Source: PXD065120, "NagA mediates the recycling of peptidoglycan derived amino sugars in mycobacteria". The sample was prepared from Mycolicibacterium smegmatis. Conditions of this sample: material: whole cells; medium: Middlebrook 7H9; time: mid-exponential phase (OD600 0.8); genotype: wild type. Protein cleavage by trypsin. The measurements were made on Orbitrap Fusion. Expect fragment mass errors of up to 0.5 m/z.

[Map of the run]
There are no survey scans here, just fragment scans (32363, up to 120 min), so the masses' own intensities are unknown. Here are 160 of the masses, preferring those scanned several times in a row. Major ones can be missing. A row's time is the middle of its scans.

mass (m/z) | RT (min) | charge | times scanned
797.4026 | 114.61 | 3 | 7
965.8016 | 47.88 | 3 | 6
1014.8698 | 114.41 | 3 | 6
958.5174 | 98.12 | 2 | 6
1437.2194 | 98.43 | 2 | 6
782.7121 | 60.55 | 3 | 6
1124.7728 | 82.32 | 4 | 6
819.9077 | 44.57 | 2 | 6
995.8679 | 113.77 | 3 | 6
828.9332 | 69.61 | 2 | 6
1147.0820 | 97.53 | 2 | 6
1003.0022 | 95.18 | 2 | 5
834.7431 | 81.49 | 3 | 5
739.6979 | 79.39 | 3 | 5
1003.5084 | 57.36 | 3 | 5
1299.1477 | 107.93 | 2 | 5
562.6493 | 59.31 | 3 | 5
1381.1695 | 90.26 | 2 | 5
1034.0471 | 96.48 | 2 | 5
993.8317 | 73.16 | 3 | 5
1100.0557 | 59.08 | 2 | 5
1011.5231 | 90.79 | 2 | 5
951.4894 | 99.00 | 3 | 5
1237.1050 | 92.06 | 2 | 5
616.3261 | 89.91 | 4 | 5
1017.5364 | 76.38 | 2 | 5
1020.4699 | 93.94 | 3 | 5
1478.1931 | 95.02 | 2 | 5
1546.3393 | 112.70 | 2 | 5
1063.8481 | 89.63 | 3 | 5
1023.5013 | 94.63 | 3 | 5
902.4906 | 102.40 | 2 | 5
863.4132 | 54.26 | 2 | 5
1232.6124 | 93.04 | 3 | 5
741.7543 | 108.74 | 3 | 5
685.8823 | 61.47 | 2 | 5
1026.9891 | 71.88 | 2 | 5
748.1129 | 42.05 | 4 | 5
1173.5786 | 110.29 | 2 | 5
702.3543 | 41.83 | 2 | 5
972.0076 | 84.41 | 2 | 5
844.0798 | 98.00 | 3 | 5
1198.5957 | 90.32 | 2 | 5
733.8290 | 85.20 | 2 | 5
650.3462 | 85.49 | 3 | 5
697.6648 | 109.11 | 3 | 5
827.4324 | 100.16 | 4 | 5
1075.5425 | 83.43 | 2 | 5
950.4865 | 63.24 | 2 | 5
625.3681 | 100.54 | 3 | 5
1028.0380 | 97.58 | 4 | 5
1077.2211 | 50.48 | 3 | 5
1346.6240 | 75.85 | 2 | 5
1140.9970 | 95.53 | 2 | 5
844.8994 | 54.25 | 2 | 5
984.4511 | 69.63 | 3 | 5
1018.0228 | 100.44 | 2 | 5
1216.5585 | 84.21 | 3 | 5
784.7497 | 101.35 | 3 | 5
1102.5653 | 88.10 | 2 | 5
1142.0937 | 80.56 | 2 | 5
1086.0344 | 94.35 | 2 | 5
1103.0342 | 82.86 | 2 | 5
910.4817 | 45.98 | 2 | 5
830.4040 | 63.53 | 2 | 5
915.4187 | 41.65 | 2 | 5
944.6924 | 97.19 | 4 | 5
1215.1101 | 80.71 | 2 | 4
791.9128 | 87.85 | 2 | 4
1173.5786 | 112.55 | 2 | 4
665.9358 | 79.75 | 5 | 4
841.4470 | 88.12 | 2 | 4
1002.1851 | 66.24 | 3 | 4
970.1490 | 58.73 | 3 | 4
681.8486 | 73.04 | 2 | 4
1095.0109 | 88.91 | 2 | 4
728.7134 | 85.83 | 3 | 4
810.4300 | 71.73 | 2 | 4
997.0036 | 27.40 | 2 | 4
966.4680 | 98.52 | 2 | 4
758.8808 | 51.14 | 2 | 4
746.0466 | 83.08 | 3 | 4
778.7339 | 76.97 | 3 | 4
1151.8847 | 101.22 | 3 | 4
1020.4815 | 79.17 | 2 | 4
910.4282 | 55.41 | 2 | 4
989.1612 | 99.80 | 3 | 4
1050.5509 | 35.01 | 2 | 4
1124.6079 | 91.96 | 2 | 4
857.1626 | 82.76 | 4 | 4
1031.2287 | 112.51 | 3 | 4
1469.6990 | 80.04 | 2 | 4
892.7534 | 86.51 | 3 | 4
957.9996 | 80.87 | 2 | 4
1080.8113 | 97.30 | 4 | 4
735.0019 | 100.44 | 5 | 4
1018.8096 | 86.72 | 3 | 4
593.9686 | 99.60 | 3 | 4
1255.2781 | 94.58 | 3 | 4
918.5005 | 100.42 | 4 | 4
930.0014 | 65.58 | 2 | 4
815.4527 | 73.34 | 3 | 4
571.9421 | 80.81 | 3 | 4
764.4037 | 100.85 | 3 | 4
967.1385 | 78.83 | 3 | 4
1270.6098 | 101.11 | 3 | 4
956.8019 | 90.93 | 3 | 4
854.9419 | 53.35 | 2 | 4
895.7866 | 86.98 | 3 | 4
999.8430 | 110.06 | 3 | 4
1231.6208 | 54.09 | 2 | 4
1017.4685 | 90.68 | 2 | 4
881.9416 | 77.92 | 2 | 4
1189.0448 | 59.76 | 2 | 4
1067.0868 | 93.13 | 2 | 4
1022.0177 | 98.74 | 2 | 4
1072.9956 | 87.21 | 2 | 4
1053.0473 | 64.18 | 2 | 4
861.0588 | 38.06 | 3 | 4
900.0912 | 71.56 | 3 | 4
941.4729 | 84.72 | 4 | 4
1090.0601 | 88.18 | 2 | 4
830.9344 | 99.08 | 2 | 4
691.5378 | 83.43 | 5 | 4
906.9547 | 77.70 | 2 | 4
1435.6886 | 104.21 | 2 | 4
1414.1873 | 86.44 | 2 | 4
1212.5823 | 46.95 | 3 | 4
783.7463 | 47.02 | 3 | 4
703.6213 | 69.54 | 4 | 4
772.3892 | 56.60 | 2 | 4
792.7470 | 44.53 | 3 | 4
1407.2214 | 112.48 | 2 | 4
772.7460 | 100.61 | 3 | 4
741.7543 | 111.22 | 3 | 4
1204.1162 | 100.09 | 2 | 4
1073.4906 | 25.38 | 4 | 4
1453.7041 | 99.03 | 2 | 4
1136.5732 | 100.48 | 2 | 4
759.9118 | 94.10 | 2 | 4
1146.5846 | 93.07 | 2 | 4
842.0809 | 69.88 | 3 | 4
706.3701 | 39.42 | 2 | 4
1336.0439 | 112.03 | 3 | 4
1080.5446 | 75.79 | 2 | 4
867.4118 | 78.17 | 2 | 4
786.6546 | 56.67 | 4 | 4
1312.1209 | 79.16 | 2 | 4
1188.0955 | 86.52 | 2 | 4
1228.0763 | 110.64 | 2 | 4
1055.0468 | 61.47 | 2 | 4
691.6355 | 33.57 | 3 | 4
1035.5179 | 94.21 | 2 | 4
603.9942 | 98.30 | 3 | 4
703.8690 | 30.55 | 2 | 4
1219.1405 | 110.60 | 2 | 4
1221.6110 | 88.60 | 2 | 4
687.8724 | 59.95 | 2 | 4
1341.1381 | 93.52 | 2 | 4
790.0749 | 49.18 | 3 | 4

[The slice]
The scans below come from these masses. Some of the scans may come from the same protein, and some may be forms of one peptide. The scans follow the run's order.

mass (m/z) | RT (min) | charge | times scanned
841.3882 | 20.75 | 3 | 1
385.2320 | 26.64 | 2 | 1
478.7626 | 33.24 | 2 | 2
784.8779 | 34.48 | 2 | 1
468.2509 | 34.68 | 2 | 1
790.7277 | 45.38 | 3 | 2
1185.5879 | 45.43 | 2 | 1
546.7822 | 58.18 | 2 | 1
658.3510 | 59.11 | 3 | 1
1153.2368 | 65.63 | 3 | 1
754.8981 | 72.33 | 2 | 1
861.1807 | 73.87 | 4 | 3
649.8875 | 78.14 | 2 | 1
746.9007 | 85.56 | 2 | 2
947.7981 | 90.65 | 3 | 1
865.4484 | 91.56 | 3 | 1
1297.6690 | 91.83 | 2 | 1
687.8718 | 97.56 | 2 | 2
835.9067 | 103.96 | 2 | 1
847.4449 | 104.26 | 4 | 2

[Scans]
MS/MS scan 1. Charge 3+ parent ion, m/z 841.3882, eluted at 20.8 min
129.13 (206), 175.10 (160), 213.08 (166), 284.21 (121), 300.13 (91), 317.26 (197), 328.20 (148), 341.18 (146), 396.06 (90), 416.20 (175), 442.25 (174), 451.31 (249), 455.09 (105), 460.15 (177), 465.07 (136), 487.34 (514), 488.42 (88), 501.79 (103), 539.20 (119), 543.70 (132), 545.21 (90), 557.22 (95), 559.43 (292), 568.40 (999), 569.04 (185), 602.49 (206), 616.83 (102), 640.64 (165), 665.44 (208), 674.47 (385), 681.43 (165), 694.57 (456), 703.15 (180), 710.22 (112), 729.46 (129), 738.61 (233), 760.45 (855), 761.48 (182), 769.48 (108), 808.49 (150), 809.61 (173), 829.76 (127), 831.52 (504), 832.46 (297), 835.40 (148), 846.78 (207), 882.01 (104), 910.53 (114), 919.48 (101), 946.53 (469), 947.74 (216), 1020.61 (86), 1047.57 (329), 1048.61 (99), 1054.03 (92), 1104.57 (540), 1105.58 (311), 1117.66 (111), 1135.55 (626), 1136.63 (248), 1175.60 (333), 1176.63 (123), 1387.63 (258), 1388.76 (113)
What each peak is:
568.40 b(10)++
760.45 y(8)+
1135.55 b(10)+
1104.57 y(12)+
487.34 y(5)+
831.52 y(9)+
946.53 y(10)+
694.57 y(15)++
674.47 b(12)++
1175.60 y(13)+
1047.57 y(11)+
1105.58 y(12)+ isotope
832.46 y(9)+ isotope
1387.63 y(15)+
1136.63 b(10)+ isotope
738.61 b(14)++
665.44 b(12)-H2O++
846.78 b(16)++
602.49 y(6)+
317.26 y(3)+
761.48 y(8)+ isotope
416.20 y(4)+ or y(9)++
681.43 b(6)+
175.10 y(1)+
328.20 b(3)+
835.40 p-H2O+++
341.18 b(6)++
729.46 b(14)-H2O++
1176.63 y(13)+ isotope
910.53 b(18)++
1388.76 y(15)+ isotope
710.22 b(13)++
882.01 b(17)++
616.83 b(11)++
919.48 b(8)+
1048.61 y(11)+ isotope
1054.03 b(21)++
488.42 y(5)+ isotope
1020.61 b(9)+ or y(21)-H2O++
Putative peptide: KAQHTDHTTDPDAGTDAGTDAVAAR - 99%
From: Adenylate cyclase, putative (MSMEG_4302, A0R091)

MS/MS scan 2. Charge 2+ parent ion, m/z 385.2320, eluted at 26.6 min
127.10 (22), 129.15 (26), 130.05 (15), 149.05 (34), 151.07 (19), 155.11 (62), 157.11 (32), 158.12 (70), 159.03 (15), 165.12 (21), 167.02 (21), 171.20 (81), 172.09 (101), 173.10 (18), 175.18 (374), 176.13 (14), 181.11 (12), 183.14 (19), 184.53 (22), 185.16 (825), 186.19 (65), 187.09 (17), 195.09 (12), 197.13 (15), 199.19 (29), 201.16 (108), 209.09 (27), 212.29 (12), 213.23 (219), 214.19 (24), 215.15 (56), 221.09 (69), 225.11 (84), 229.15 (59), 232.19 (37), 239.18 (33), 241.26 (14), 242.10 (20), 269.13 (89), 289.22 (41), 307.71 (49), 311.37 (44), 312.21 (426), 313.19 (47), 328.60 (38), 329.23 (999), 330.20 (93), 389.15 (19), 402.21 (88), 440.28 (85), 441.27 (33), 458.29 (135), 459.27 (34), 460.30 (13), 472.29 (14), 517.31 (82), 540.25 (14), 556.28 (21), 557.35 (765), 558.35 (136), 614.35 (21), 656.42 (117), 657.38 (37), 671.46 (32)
What each peak is:
329.23 y(3)+
185.16 a(2)+
557.35 y(5)+
312.21 b(3)+
175.18 y(1)+
213.23 b(2)+
558.35 y(5)+ isotope
458.29 y(4)+
656.42 y(6)+
440.28 y(4)-H2O+
158.12 y(1)-NH3+
215.15 y(2)-NH3+
232.19 y(2)+
657.38 y(6)+ isotope
459.27 y(4)+ isotope
157.11 y(1)-H2O+
Putative peptide: LVVEPGR - 99%
From: Diaminopimelate decarboxylase (lysA, Q9X5M1)

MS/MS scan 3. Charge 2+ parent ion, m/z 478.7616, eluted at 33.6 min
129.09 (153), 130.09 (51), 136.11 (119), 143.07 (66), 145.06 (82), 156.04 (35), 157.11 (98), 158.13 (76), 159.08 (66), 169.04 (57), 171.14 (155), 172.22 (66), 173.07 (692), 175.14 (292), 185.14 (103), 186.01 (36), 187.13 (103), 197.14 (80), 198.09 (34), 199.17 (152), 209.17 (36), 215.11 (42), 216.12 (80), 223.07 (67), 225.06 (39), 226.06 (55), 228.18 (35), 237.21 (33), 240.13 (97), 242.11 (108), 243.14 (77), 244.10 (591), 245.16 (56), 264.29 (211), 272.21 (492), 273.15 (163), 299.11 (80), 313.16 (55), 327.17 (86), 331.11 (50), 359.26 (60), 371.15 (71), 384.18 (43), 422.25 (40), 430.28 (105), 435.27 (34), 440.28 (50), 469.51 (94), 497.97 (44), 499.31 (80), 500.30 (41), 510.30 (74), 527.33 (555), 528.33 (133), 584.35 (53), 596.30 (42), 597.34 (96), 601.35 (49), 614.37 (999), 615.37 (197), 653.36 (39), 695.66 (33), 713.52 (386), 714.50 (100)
What each peak is:
614.37 y(6)+
173.07 b(2)+
244.10 b(3)+
527.33 y(5)+
713.52 y(7)+
175.14 y(1)+
264.29 y(5)++
615.37 y(6)+ isotope
528.33 y(5)+ isotope
430.28 y(4)+
714.50 y(7)+ isotope
157.11 y(1)-H2O+
597.34 y(6)-NH3+
145.06 a(2)+
216.12 a(3)+
499.31 a(6)+
359.26 y(3)+
226.06 b(3)-H2O+
596.30 y(6)-H2O+
Putative peptide: DGAVSPAALR - 99%
From: cysteine desulfurase (iscS, I7FZU0)

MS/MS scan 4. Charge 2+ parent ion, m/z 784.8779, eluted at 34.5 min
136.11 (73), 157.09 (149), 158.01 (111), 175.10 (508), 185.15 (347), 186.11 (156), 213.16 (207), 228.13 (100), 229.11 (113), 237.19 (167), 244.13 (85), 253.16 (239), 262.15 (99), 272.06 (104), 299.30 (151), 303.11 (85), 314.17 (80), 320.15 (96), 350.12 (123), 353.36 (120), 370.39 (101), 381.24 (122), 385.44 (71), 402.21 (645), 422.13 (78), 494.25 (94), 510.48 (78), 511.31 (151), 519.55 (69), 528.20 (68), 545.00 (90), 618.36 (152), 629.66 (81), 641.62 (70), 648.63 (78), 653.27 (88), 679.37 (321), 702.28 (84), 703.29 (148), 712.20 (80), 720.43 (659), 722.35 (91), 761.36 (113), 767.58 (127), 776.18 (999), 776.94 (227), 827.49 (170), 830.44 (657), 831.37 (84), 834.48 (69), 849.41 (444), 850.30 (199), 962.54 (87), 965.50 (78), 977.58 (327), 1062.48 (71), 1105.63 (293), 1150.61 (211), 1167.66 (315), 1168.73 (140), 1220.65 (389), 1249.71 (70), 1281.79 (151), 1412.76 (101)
What each peak is:
776.18 p-H2O++
720.43 b(6)+
402.21 y(3)+
175.10 y(1)+
849.41 y(8)+
1167.66 b(11)+
1150.61 y(11)+
850.30 y(8)+ isotope
1281.79 b(12)+
157.09 y(1)-H2O+
703.29 b(6)-NH3+
1168.73 b(11)+ isotope
1412.76 y(13)+
320.15 b(2)+
303.11 b(2)-NH3+
702.28 b(6)-H2O+
965.50 b(9)+
136.11 immonium Y
385.44 y(3)-NH3+
1249.71 y(12)+
641.62 b(12)++
834.48 b(8)+
Putative peptide: RYVSVDGGMSDNIR - 99%
From: Diaminopimelate decarboxylase (lysA, Q9X5M1)

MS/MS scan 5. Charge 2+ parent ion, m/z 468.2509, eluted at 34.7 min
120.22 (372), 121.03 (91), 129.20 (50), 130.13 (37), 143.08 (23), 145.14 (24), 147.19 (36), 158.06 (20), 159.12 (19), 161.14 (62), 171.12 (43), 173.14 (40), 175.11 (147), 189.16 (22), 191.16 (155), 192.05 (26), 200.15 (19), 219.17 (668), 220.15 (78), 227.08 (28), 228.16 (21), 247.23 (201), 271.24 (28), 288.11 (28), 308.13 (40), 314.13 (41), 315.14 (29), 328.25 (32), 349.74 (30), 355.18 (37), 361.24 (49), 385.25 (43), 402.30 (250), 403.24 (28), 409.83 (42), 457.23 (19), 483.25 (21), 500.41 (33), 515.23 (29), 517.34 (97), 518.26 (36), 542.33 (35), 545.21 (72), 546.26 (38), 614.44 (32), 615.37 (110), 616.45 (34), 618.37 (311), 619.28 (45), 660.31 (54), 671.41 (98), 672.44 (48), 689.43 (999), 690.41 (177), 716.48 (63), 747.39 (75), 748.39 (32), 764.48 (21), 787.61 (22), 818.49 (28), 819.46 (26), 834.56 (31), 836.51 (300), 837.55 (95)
What each peak is:
689.43 y(6)+
219.17 a(2)+
120.22 immonium F
618.37 y(5)+
836.51 y(7)+
402.30 y(3)+
247.23 b(2)+
690.41 y(6)+ isotope
175.11 y(1)+
671.41 y(6)-H2O+
517.34 y(4)+
837.55 y(7)+ isotope
619.28 y(5)+ isotope
385.25 y(3)-NH3+
518.26 y(4)+ isotope
500.41 y(4)-NH3+
403.24 y(3)+ isotope
271.24 y(2)-NH3+
818.49 y(7)-H2O+
Putative peptide: VFATDNLR - 99%
From: Diaminopimelate decarboxylase (lysA, Q9X5M1)

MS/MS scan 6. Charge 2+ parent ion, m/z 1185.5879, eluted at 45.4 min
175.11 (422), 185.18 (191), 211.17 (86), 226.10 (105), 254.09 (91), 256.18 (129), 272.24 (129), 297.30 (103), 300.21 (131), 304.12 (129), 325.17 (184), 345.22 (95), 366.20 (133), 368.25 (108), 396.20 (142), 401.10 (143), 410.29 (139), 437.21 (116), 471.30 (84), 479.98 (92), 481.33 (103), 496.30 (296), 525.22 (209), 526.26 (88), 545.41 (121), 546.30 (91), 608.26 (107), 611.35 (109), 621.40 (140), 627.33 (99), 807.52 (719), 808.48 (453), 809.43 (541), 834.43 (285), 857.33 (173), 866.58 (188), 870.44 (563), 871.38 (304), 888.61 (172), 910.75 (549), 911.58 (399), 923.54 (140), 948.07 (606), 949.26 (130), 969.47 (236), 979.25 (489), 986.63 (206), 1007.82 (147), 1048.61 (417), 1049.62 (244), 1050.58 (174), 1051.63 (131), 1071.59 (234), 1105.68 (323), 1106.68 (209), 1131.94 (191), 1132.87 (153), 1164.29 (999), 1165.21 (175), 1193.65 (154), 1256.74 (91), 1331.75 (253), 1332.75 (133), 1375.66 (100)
What each peak is:
809.43 y(7)+
979.25 y(19)++
175.11 y(1)+
1105.68 y(10)+
496.30 y(4)+
1331.75 y(12)+
1106.68 y(10)+ isotope
185.18 b(2)+
866.58 y(16)++
325.17 b(4)-H2O+
396.20 b(5)-H2O+
621.40 b(8)-H2O+
1332.75 y(12)+ isotope
256.18 b(3)+
611.35 y(5)+
Putative peptide: ALASAPGAPSDTPEPAQPTDALHR - 90%
From: Adenylate cyclase, putative (MSMEG_4302, A0R091)

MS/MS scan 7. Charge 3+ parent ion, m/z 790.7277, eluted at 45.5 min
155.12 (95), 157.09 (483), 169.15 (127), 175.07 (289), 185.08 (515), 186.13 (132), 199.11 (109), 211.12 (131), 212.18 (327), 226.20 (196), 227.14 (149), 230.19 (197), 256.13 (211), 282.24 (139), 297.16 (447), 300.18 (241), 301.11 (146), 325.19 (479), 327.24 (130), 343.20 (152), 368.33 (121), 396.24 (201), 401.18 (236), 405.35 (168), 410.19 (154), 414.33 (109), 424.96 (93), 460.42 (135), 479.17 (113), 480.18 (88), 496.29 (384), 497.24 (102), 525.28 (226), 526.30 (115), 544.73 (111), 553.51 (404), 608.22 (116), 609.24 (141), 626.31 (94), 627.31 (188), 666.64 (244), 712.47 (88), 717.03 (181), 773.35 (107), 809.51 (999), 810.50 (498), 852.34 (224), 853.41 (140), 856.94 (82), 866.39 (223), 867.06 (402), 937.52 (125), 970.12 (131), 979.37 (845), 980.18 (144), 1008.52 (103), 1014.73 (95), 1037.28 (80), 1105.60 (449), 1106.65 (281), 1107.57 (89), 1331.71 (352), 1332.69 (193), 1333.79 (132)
The same neutral mass as scan 6, in a different charge state and at about the same time. The peaks in common include that scan's b(3)+, y(1)+, y(4)+, y(7)+, y(10)+, y(12)+, y(16)++ and y(19)++.
What each peak is:
809.51 y(7)+
979.37 y(19)++
185.08 b(2)+
810.50 y(7)+ isotope
157.09 a(2)+ or y(1)-H2O+
325.19 b(4)-H2O+
1105.60 y(10)+
553.51 y(10)++
496.29 y(4)+
1331.71 y(12)+
175.07 y(1)+
1106.65 y(10)+ isotope
666.64 y(12)++
866.39 y(16)++
256.13 b(3)+
396.24 b(5)-H2O+
1332.69 y(12)+ isotope
717.03 y(13)++
405.35 y(7)++
343.20 b(4)+
970.12 y(19)-H2O++
937.52 y(8)+
414.33 b(5)+
1008.52 y(9)+
497.24 y(4)+ isotope
1014.73 y(20)++
712.47 y(6)+
Putative peptide: ALASAPGAPSDTPEPAQPTDALHR - 99%
From: Adenylate cyclase, putative (MSMEG_4302, A0R091)

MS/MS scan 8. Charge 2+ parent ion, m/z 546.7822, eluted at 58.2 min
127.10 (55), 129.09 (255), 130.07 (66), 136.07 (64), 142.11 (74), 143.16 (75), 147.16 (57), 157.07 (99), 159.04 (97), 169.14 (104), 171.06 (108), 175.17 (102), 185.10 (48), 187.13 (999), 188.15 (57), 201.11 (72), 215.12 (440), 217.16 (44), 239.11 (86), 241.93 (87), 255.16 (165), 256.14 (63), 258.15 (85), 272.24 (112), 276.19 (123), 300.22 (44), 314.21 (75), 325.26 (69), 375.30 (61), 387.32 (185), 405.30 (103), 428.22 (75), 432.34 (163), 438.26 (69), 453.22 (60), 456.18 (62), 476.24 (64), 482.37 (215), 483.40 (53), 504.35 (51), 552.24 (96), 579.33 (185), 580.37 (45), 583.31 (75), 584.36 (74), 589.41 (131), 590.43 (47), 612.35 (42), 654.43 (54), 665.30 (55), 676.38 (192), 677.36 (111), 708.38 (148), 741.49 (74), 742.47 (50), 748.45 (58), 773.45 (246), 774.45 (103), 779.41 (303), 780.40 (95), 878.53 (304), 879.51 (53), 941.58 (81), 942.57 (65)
What each peak is:
187.13 a(2)+
215.12 b(2)+
878.53 y(8)+
779.41 y(7)+
129.09 y(1)-H2O+
579.33 y(5)+
432.34 y(4)+
708.38 y(6)+
276.19 y(2)+
780.40 y(7)+ isotope
258.15 y(2)-H2O+
314.21 b(3)+
375.30 y(3)+
147.16 y(1)+
879.51 y(8)+ isotope
580.37 y(5)+ isotope
Putative peptide: DVVAEFGVEK - 99%
From: Diaminopimelate decarboxylase (lysA, Q9X5M1)

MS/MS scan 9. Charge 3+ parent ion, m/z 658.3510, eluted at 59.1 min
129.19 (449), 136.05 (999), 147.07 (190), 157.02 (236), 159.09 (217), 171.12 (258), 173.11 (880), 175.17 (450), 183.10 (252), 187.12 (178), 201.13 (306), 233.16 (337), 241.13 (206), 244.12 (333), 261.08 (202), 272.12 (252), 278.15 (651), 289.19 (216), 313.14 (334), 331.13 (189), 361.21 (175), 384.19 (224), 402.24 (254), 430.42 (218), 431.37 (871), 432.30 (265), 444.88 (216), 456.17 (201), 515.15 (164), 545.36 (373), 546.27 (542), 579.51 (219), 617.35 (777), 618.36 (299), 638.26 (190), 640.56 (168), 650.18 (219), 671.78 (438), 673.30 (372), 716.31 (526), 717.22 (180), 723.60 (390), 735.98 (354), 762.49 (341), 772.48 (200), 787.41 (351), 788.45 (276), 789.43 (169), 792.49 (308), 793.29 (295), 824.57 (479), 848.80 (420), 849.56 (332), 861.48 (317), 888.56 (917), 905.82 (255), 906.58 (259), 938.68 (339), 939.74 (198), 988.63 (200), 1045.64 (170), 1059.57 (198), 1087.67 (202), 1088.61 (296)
What each peak is:
136.05 immonium Y
431.37 y(4)+
617.35 y(6)+
278.15 b(2)+
546.27 y(5)+
716.31 y(7)+
175.17 y(1)+
848.80 y(16)++
787.41 y(8)+
618.36 y(6)+ isotope
432.30 y(4)+ isotope
905.82 y(17)++
1087.67 b(9)+
261.08 b(2)-NH3+
988.63 b(8)+
717.22 y(7)+ isotope
Putative peptide: YNLLC[Carbamidomethyl]RPAVVAVADGQAR - 99%
From: Diaminopimelate decarboxylase (lysA, Q9X5M1)

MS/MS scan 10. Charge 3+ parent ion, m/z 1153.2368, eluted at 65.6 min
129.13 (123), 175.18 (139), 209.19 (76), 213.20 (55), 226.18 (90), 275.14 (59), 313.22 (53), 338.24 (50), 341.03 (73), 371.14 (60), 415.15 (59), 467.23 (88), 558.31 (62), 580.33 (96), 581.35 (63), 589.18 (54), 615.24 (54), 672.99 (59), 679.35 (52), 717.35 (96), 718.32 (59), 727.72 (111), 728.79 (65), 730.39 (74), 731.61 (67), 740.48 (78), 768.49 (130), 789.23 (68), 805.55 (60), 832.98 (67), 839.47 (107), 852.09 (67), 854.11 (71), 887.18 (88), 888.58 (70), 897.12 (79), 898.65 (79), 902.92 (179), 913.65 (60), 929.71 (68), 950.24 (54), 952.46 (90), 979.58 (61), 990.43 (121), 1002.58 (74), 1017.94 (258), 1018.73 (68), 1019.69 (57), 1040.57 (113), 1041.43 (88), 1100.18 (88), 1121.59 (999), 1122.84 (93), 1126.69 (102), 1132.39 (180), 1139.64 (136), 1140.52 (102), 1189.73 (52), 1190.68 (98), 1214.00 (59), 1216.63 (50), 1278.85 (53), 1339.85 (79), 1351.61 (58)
What each peak is:
1121.59 b(10)-H2O+
175.18 y(1)+
1139.64 b(10)+
768.49 y(6)+
990.43 y(17)++
1040.57 b(9)+
839.47 y(7)+
1140.52 b(10)+ isotope
717.35 b(6)+
580.33 b(5)+
952.46 y(8)+
467.23 b(4)+
1041.43 b(9)+ isotope
740.48 b(13)++
209.19 b(2)+
1002.58 b(18)++
718.32 b(6)+ isotope
1351.61 b(12)+
338.24 b(3)+
Putative peptide: HAEELHHADVPDKPQSPDEIM[Oxidation]LLAPNVWPR - 99%
From: Diaminopimelate decarboxylase (lysA, Q9X5M1)

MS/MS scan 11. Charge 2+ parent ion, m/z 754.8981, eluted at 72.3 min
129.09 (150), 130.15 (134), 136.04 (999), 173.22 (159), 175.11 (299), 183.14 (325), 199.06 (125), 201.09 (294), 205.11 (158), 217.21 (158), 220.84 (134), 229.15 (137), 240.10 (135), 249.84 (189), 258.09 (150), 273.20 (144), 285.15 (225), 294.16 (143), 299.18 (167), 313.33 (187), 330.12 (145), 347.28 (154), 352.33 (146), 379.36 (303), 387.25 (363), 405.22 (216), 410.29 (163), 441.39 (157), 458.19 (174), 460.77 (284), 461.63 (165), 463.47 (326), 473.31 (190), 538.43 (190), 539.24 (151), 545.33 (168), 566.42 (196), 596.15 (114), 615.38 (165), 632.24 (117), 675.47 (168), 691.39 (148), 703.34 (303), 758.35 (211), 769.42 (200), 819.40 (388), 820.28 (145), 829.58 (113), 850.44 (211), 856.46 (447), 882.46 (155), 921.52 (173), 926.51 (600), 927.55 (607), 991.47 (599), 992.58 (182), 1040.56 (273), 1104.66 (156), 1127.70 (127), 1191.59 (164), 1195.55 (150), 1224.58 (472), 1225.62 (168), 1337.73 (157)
What each peak is:
991.47 y(10)+
819.40 y(8)+
387.25 b(4)-H2O+
175.11 y(1)+
460.77 y(9)++
405.22 b(4)+
473.31 y(4)+
992.58 y(10)+ isotope
1191.59 y(12)+
410.29 y(8)++
205.11 b(2)+
1104.66 y(11)+
691.39 y(6)+
820.28 y(8)+ isotope
Putative peptide: FGLSLATGAAM[Oxidation]NAIR - 99%
From: Diaminopimelate decarboxylase (lysA, Q9X5M1)

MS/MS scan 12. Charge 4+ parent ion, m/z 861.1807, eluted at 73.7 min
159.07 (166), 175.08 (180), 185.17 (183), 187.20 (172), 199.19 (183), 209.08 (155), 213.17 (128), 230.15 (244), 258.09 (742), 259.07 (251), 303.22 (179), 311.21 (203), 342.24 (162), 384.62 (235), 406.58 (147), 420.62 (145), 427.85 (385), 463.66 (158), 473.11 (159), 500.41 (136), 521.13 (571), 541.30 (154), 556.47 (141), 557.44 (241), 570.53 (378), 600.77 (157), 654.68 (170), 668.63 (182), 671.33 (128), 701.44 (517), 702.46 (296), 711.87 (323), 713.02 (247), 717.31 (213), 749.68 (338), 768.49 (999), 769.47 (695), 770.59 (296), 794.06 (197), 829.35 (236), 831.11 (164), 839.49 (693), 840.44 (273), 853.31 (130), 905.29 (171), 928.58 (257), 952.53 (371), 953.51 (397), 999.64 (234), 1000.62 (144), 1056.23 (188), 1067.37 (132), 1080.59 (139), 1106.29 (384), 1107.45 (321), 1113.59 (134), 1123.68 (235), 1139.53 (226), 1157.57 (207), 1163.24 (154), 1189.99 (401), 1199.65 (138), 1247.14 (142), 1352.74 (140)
Relative to scan 10, the neutral mass is about 15.99 Da lighter. Recurring here: scan 10's b(2)+, b(6)+, b(10)+, y(1)+, y(6)+, y(7)+ and y(8)+.
What each peak is:
768.49 y(6)+
839.49 y(7)+
521.13 b(9)++
427.85 b(7)++
570.53 b(10)++
952.53 y(8)+
749.68 b(20)+++
711.87 b(19)+++
840.44 y(7)+ isotope
557.44 y(4)+
1123.68 b(20)++
1139.53 b(10)+
717.31 b(6)+
175.08 y(1)+
159.07 immonium W
831.11 b(22)+++
209.08 b(2)+
1067.37 b(19)++
853.31 b(15)++
671.33 y(5)+
Putative peptide: HAEELHHADVPDKPQSPDEIMLLAPNVWPR - 99%
From: Diaminopimelate decarboxylase (lysA, Q9X5M1)

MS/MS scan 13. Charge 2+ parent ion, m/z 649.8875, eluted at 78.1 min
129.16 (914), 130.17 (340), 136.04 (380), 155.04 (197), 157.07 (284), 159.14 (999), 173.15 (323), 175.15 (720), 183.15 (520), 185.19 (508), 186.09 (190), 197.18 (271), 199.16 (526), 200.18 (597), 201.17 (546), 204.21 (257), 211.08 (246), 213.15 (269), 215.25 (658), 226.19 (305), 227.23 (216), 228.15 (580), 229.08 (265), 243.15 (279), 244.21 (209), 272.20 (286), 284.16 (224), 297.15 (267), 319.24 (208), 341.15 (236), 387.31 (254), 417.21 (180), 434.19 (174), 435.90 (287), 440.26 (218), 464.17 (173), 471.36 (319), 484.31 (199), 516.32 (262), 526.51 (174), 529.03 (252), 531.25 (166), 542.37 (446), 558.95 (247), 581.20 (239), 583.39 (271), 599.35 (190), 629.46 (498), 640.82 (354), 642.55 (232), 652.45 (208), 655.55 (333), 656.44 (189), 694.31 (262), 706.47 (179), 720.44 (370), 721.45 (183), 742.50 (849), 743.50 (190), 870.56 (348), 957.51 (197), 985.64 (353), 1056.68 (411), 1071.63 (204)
What each peak is:
742.50 y(6)+
175.15 y(1)+
215.25 a(2)+
629.46 y(5)+
1056.68 y(9)+
640.82 p-H2O++
985.64 y(8)+
870.56 y(7)+
435.90 y(7)++
157.07 y(1)-H2O+
243.15 b(2)+
516.32 y(4)+
387.31 y(3)+
529.03 y(9)++
652.45 b(6)-H2O+
743.50 y(6)+ isotope
Putative peptide: ELADKLLEIVR - 99%
From: Diaminopimelate decarboxylase (lysA, Q9X5M1)

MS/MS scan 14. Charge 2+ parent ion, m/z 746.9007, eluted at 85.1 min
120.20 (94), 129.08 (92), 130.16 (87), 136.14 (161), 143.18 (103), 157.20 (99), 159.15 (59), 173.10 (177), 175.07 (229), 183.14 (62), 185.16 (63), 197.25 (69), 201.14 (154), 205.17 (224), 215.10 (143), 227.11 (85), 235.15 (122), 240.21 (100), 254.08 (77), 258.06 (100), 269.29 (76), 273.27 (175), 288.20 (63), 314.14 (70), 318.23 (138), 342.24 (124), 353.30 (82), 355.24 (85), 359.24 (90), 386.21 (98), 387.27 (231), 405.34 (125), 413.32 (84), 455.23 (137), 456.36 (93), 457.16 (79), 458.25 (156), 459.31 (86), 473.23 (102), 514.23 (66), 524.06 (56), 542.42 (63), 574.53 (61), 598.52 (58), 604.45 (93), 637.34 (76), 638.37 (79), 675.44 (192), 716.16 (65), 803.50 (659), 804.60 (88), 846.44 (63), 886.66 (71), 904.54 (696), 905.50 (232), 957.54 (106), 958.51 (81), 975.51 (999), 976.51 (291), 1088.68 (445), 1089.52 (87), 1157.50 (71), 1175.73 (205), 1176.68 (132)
Relative to scan 11, the neutral mass is about 15.99 Da lighter. Recurring here: that scan's b(2)+, b(4)+, y(1)+ and y(4)+. Moved by the same mass: that scan's y(6)+ to 675.44, y(8)+ to 803.50, y(10)+ to 975.51, y(11)+ to 1088.68, y(12)+ to 1175.73.
What each peak is:
975.51 y(10)+
904.54 y(9)+
803.50 y(8)+
1088.68 y(11)+
976.51 y(10)+ isotope
905.50 y(9)+ isotope
387.27 b(4)-H2O+
175.07 y(1)+
205.17 b(2)+
1175.73 y(12)+
675.44 y(6)+
318.23 b(3)+
1176.68 y(12)+ isotope
405.34 b(4)+
342.24 y(3)-NH3+
957.54 y(10)-H2O+
473.23 y(4)+
157.20 y(1)-H2O+
604.45 y(5)+
359.24 y(3)+
804.60 y(8)+ isotope
1089.52 y(11)+ isotope
886.66 y(9)-H2O+
288.20 y(2)+
Putative peptide: FGLSLATGAAMNAIR - 99%
From: Diaminopimelate decarboxylase (lysA, Q9X5M1)

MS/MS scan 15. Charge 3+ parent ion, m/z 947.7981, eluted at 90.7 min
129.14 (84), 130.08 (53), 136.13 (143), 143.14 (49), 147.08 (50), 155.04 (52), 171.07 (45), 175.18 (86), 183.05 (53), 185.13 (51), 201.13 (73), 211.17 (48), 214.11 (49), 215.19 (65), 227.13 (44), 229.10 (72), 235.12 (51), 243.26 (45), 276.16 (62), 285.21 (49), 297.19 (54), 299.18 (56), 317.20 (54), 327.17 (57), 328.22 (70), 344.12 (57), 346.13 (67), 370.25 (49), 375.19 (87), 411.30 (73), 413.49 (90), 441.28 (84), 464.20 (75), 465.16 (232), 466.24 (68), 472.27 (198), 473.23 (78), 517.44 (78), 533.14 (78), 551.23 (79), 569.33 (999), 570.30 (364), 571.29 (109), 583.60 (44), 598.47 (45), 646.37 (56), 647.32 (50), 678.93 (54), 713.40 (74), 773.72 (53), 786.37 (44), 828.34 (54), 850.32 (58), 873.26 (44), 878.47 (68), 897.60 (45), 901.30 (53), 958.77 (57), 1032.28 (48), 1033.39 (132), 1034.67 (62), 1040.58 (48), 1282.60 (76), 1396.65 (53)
What each peak is:
569.33 y(5)+
570.30 y(5)+ isotope
472.27 y(4)+
136.13 immonium Y
1033.39 y(9)+
375.19 y(3)+
129.14 y(1)-H2O+
551.23 b(5)+
533.14 b(5)-H2O+
473.23 y(4)+ isotope
1282.60 b(25)++
464.20 b(4)+
878.47 b(8)+
299.18 b(3)-H2O+
317.20 b(3)+
1396.65 y(12)+
147.08 y(1)+
285.21 y(5)++
171.07 b(2)-H2O+
897.60 y(17)++
Putative peptide: TSQM[Oxidation]SIVDLGGGLGISYLPHDDPPPMK - 90%
From: Diaminopimelate decarboxylase (lysA, Q9X5M1)

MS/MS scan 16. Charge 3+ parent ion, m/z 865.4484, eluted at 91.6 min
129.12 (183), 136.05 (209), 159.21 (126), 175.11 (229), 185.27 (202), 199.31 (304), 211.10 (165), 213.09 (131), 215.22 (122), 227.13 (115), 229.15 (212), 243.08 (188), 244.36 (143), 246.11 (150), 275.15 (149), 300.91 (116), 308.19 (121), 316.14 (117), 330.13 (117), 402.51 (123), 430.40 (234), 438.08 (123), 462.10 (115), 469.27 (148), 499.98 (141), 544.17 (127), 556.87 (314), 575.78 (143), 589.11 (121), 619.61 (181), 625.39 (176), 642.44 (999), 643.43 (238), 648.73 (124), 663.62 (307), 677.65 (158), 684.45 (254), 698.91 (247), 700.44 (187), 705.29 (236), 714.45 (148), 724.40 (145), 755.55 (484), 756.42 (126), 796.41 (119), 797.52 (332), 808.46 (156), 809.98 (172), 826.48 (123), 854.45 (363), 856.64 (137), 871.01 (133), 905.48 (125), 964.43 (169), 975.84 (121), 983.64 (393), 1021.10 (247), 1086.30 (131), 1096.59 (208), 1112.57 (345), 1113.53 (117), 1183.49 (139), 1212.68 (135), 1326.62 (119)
What each peak is:
642.44 y(6)+
755.55 y(7)+
983.64 y(9)+
854.45 y(8)+
1112.57 b(11)+ or y(21)++
797.52 b(8)+
556.87 b(11)++
663.62 b(13)++
643.43 y(6)+ isotope
175.11 y(1)+
1096.59 y(10)+ or b(22)++
625.39 y(6)-NH3+
714.45 b(14)++
871.01 b(17)++
756.42 y(7)+ isotope
1326.62 b(13)+
Putative peptide: LSLGHTSTEADVDTALEVLPAAVER - 90%
From: cysteine desulfurase (iscS, I7FZU0)

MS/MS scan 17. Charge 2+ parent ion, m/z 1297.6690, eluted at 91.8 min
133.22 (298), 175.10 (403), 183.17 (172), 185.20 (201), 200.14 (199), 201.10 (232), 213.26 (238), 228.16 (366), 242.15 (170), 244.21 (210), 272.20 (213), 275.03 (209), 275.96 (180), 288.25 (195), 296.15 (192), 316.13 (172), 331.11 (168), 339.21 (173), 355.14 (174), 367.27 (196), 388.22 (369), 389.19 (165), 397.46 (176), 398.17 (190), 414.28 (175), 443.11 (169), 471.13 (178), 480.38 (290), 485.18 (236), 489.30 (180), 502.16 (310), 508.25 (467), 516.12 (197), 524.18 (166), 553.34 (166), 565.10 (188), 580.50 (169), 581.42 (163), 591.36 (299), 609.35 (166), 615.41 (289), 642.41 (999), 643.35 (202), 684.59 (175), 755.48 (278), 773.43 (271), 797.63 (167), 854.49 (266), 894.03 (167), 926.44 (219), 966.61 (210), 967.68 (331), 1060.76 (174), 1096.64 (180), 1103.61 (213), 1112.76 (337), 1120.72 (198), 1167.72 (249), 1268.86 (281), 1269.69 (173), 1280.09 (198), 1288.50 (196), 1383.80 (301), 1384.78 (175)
Same neutral mass as scan 16, in a different charge state and at about the same time. Recurring here: scan 16's b(8)+, y(1)+, y(6)+, y(7)+ and y(8)+.
What each peak is:
642.41 y(6)+
508.25 b(5)+
175.10 y(1)+
1112.76 y(21)++ or b(11)+
1383.80 y(13)+
591.36 b(6)-H2O+
480.38 a(5)+
1268.86 y(12)+
755.48 y(7)+
854.49 y(8)+
1167.72 y(11)+
201.10 b(2)+
926.44 b(9)+
966.61 y(9)-NH3+
643.35 y(6)+ isotope
296.15 b(3)-H2O+
1096.64 y(10)+
1384.78 y(13)+ isotope
1269.69 y(12)+ isotope
183.17 b(2)-H2O+
797.63 b(8)+
609.35 b(6)+
Putative peptide: LSLGHTSTEADVDTALEVLPAAVER - 99%
From: cysteine desulfurase (iscS, I7FZU0)

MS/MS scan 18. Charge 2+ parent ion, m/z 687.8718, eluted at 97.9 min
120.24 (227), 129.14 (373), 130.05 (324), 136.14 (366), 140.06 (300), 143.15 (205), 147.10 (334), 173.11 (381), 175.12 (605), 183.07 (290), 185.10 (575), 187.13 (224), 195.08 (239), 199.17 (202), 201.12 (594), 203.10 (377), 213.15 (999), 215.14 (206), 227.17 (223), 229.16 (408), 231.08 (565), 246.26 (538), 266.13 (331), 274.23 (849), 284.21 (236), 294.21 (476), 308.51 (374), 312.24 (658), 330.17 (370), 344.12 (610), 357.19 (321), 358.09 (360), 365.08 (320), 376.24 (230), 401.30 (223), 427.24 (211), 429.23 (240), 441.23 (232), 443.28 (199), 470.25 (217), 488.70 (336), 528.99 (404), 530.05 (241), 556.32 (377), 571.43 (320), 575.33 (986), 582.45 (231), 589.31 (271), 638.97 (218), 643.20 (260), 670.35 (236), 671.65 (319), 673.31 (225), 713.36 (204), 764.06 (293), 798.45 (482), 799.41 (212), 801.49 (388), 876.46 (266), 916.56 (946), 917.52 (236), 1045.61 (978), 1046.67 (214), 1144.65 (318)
What each peak is:
213.15 b(2)-H2O+
575.33 y(5)+
1045.61 y(9)+
916.56 y(8)+
312.24 b(3)-H2O+
231.08 b(2)+
246.26 y(2)+
801.49 y(7)+
203.10 a(2)+
556.32 b(5)-H2O+
129.14 y(1)-H2O+
330.17 b(3)+
147.10 y(1)+
1144.65 y(10)+
917.52 y(8)+ isotope
441.23 b(4)-H2O+
401.30 y(7)++
470.25 y(4)-H2O+
1046.67 y(9)+ isotope
Putative peptide: ETVEDLLSLEVK - 99%
From: Diaminopimelate decarboxylase (lysA, Q9X5M1)

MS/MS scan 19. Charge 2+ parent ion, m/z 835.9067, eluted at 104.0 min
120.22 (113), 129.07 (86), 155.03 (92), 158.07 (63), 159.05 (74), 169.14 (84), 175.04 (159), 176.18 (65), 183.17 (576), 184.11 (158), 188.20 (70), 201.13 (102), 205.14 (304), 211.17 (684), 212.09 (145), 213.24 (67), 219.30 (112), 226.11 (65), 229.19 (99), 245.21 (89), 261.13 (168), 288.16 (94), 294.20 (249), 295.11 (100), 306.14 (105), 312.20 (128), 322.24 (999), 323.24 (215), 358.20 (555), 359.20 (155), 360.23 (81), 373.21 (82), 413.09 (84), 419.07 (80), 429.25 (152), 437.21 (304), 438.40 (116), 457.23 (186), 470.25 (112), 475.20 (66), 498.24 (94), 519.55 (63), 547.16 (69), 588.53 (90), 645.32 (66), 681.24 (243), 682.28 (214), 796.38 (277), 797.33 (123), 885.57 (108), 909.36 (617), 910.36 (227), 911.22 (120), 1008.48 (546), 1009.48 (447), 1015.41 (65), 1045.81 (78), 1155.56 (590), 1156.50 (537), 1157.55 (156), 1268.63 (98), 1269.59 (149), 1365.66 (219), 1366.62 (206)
What each peak is:
322.24 y(2)+
909.36 y(7)+
1155.56 y(9)+
1008.48 y(8)+
1156.50 y(9)+ isotope
1009.48 y(8)+ isotope
205.14 b(2)+
437.21 y(3)+
796.38 y(6)+
681.24 y(5)+
910.36 y(7)+ isotope
1365.66 y(11)+
1366.62 y(11)+ isotope
175.04 y(1)+
797.33 y(6)+ isotope
438.40 y(3)+ isotope
306.14 b(3)+
1268.63 y(10)+
288.16 b(3)-H2O+
498.24 b(5)-H2O+
645.32 b(6)-H2O+
158.07 y(1)-NH3+
Putative peptide: FGTPLFVIDEDDFR - 99%
From: Diaminopimelate decarboxylase (lysA, Q9X5M1)

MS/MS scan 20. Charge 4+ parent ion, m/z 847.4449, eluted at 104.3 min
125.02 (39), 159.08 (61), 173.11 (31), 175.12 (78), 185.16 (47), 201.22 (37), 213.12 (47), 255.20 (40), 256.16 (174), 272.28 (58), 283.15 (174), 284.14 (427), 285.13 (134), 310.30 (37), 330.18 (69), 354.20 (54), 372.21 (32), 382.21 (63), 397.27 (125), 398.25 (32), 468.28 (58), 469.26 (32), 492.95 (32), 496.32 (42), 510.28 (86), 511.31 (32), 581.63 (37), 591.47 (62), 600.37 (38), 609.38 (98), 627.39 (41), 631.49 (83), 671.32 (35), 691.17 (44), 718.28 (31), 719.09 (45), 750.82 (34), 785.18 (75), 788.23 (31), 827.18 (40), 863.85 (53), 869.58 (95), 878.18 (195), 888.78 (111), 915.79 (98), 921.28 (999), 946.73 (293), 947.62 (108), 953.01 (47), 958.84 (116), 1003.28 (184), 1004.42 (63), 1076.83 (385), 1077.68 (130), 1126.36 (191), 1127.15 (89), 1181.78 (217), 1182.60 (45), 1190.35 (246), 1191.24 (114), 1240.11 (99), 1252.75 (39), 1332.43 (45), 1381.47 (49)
What each peak is:
921.28 y(24)+++
1076.83 y(18)++
946.73 y(16)++
1190.35 y(20)++
878.18 y(15)++
1126.36 y(19)++
1003.28 y(17)++
958.84 y(25)+++
888.78 y(23)+++
1240.11 y(21)++
609.38 b(5)-H2O+
631.49 y(16)+++
175.12 y(1)+
785.18 y(13)++
159.08 immonium W
213.12 b(2)-H2O+
1332.43 y(23)++
496.32 b(4)-H2O+
627.39 b(5)+
600.37 y(9)++
718.28 y(18)+++
Putative peptide: ETPWLPGQVQVFIHGEAQAVMHNLRPYIR - 99%
From: Siderophore-interacting protein (MSMEI_2452, I7FBN4)

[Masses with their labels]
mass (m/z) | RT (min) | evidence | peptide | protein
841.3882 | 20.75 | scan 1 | KAQHTDHTTDPDAGTDAGTDAVAAR | Adenylate cyclase, putative (A0R091)
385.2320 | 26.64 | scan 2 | LVVEPGR | lysA
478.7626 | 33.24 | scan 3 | DGAVSPAALR | iscS
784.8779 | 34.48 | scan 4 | RYVSVDGGMSDNIR | lysA
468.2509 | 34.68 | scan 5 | VFATDNLR | lysA
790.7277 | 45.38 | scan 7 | ALASAPGAPSDTPEPAQPTDALHR | Adenylate cyclase, putative (A0R091)
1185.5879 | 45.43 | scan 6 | ALASAPGAPSDTPEPAQPTDALHR | Adenylate cyclase, putative (A0R091)
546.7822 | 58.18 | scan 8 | DVVAEFGVEK | lysA
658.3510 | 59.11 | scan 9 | YNLLC[Carbamidomethyl]RPAVVAVADGQAR | lysA
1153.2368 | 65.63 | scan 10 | HAEELHHADVPDKPQSPDEIM[Oxidation]LLAPNVWPR | lysA
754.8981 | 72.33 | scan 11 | FGLSLATGAAM[Oxidation]NAIR | lysA
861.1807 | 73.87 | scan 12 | HAEELHHADVPDKPQSPDEIMLLAPNVWPR | lysA
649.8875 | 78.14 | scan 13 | ELADKLLEIVR | lysA
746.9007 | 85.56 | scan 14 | FGLSLATGAAMNAIR | lysA
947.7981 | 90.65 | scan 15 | TSQM[Oxidation]SIVDLGGGLGISYLPHDDPPPMK | lysA
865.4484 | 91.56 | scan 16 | LSLGHTSTEADVDTALEVLPAAVER | iscS
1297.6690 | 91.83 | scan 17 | LSLGHTSTEADVDTALEVLPAAVER | iscS
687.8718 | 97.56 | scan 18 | ETVEDLLSLEVK | lysA
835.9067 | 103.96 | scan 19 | FGTPLFVIDEDDFR | lysA
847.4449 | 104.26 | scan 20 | ETPWLPGQVQVFIHGEAQAVMHNLRPYIR | Siderophore-interacting protein (I7FBN4)

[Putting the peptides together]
- Scans 1, 6 and 7: 2 peptides of Adenylate cyclase, putative (MSMEG_4302, A0R091). These scans cover residues 203-226 and 384-408 of its 508 residues.
- Scans 2, 4, 5, 8, 9, 10, 11, 12, 13, 14, 15, 18 and 19: 11 peptides of Diaminopimelate decarboxylase (lysA, Q9X5M1). These scans cover residues 10-39, 63-76, 208-222, 224-231, 262-309, 322-328, 356-369, 438-455 and 461-472 of its 474 residues.
- Scans 3, 16 and 17: 2 peptides of cysteine desulfurase (iscS, I7FZU0). These scans cover residues 135-144 and 366-390 of its 404 residues.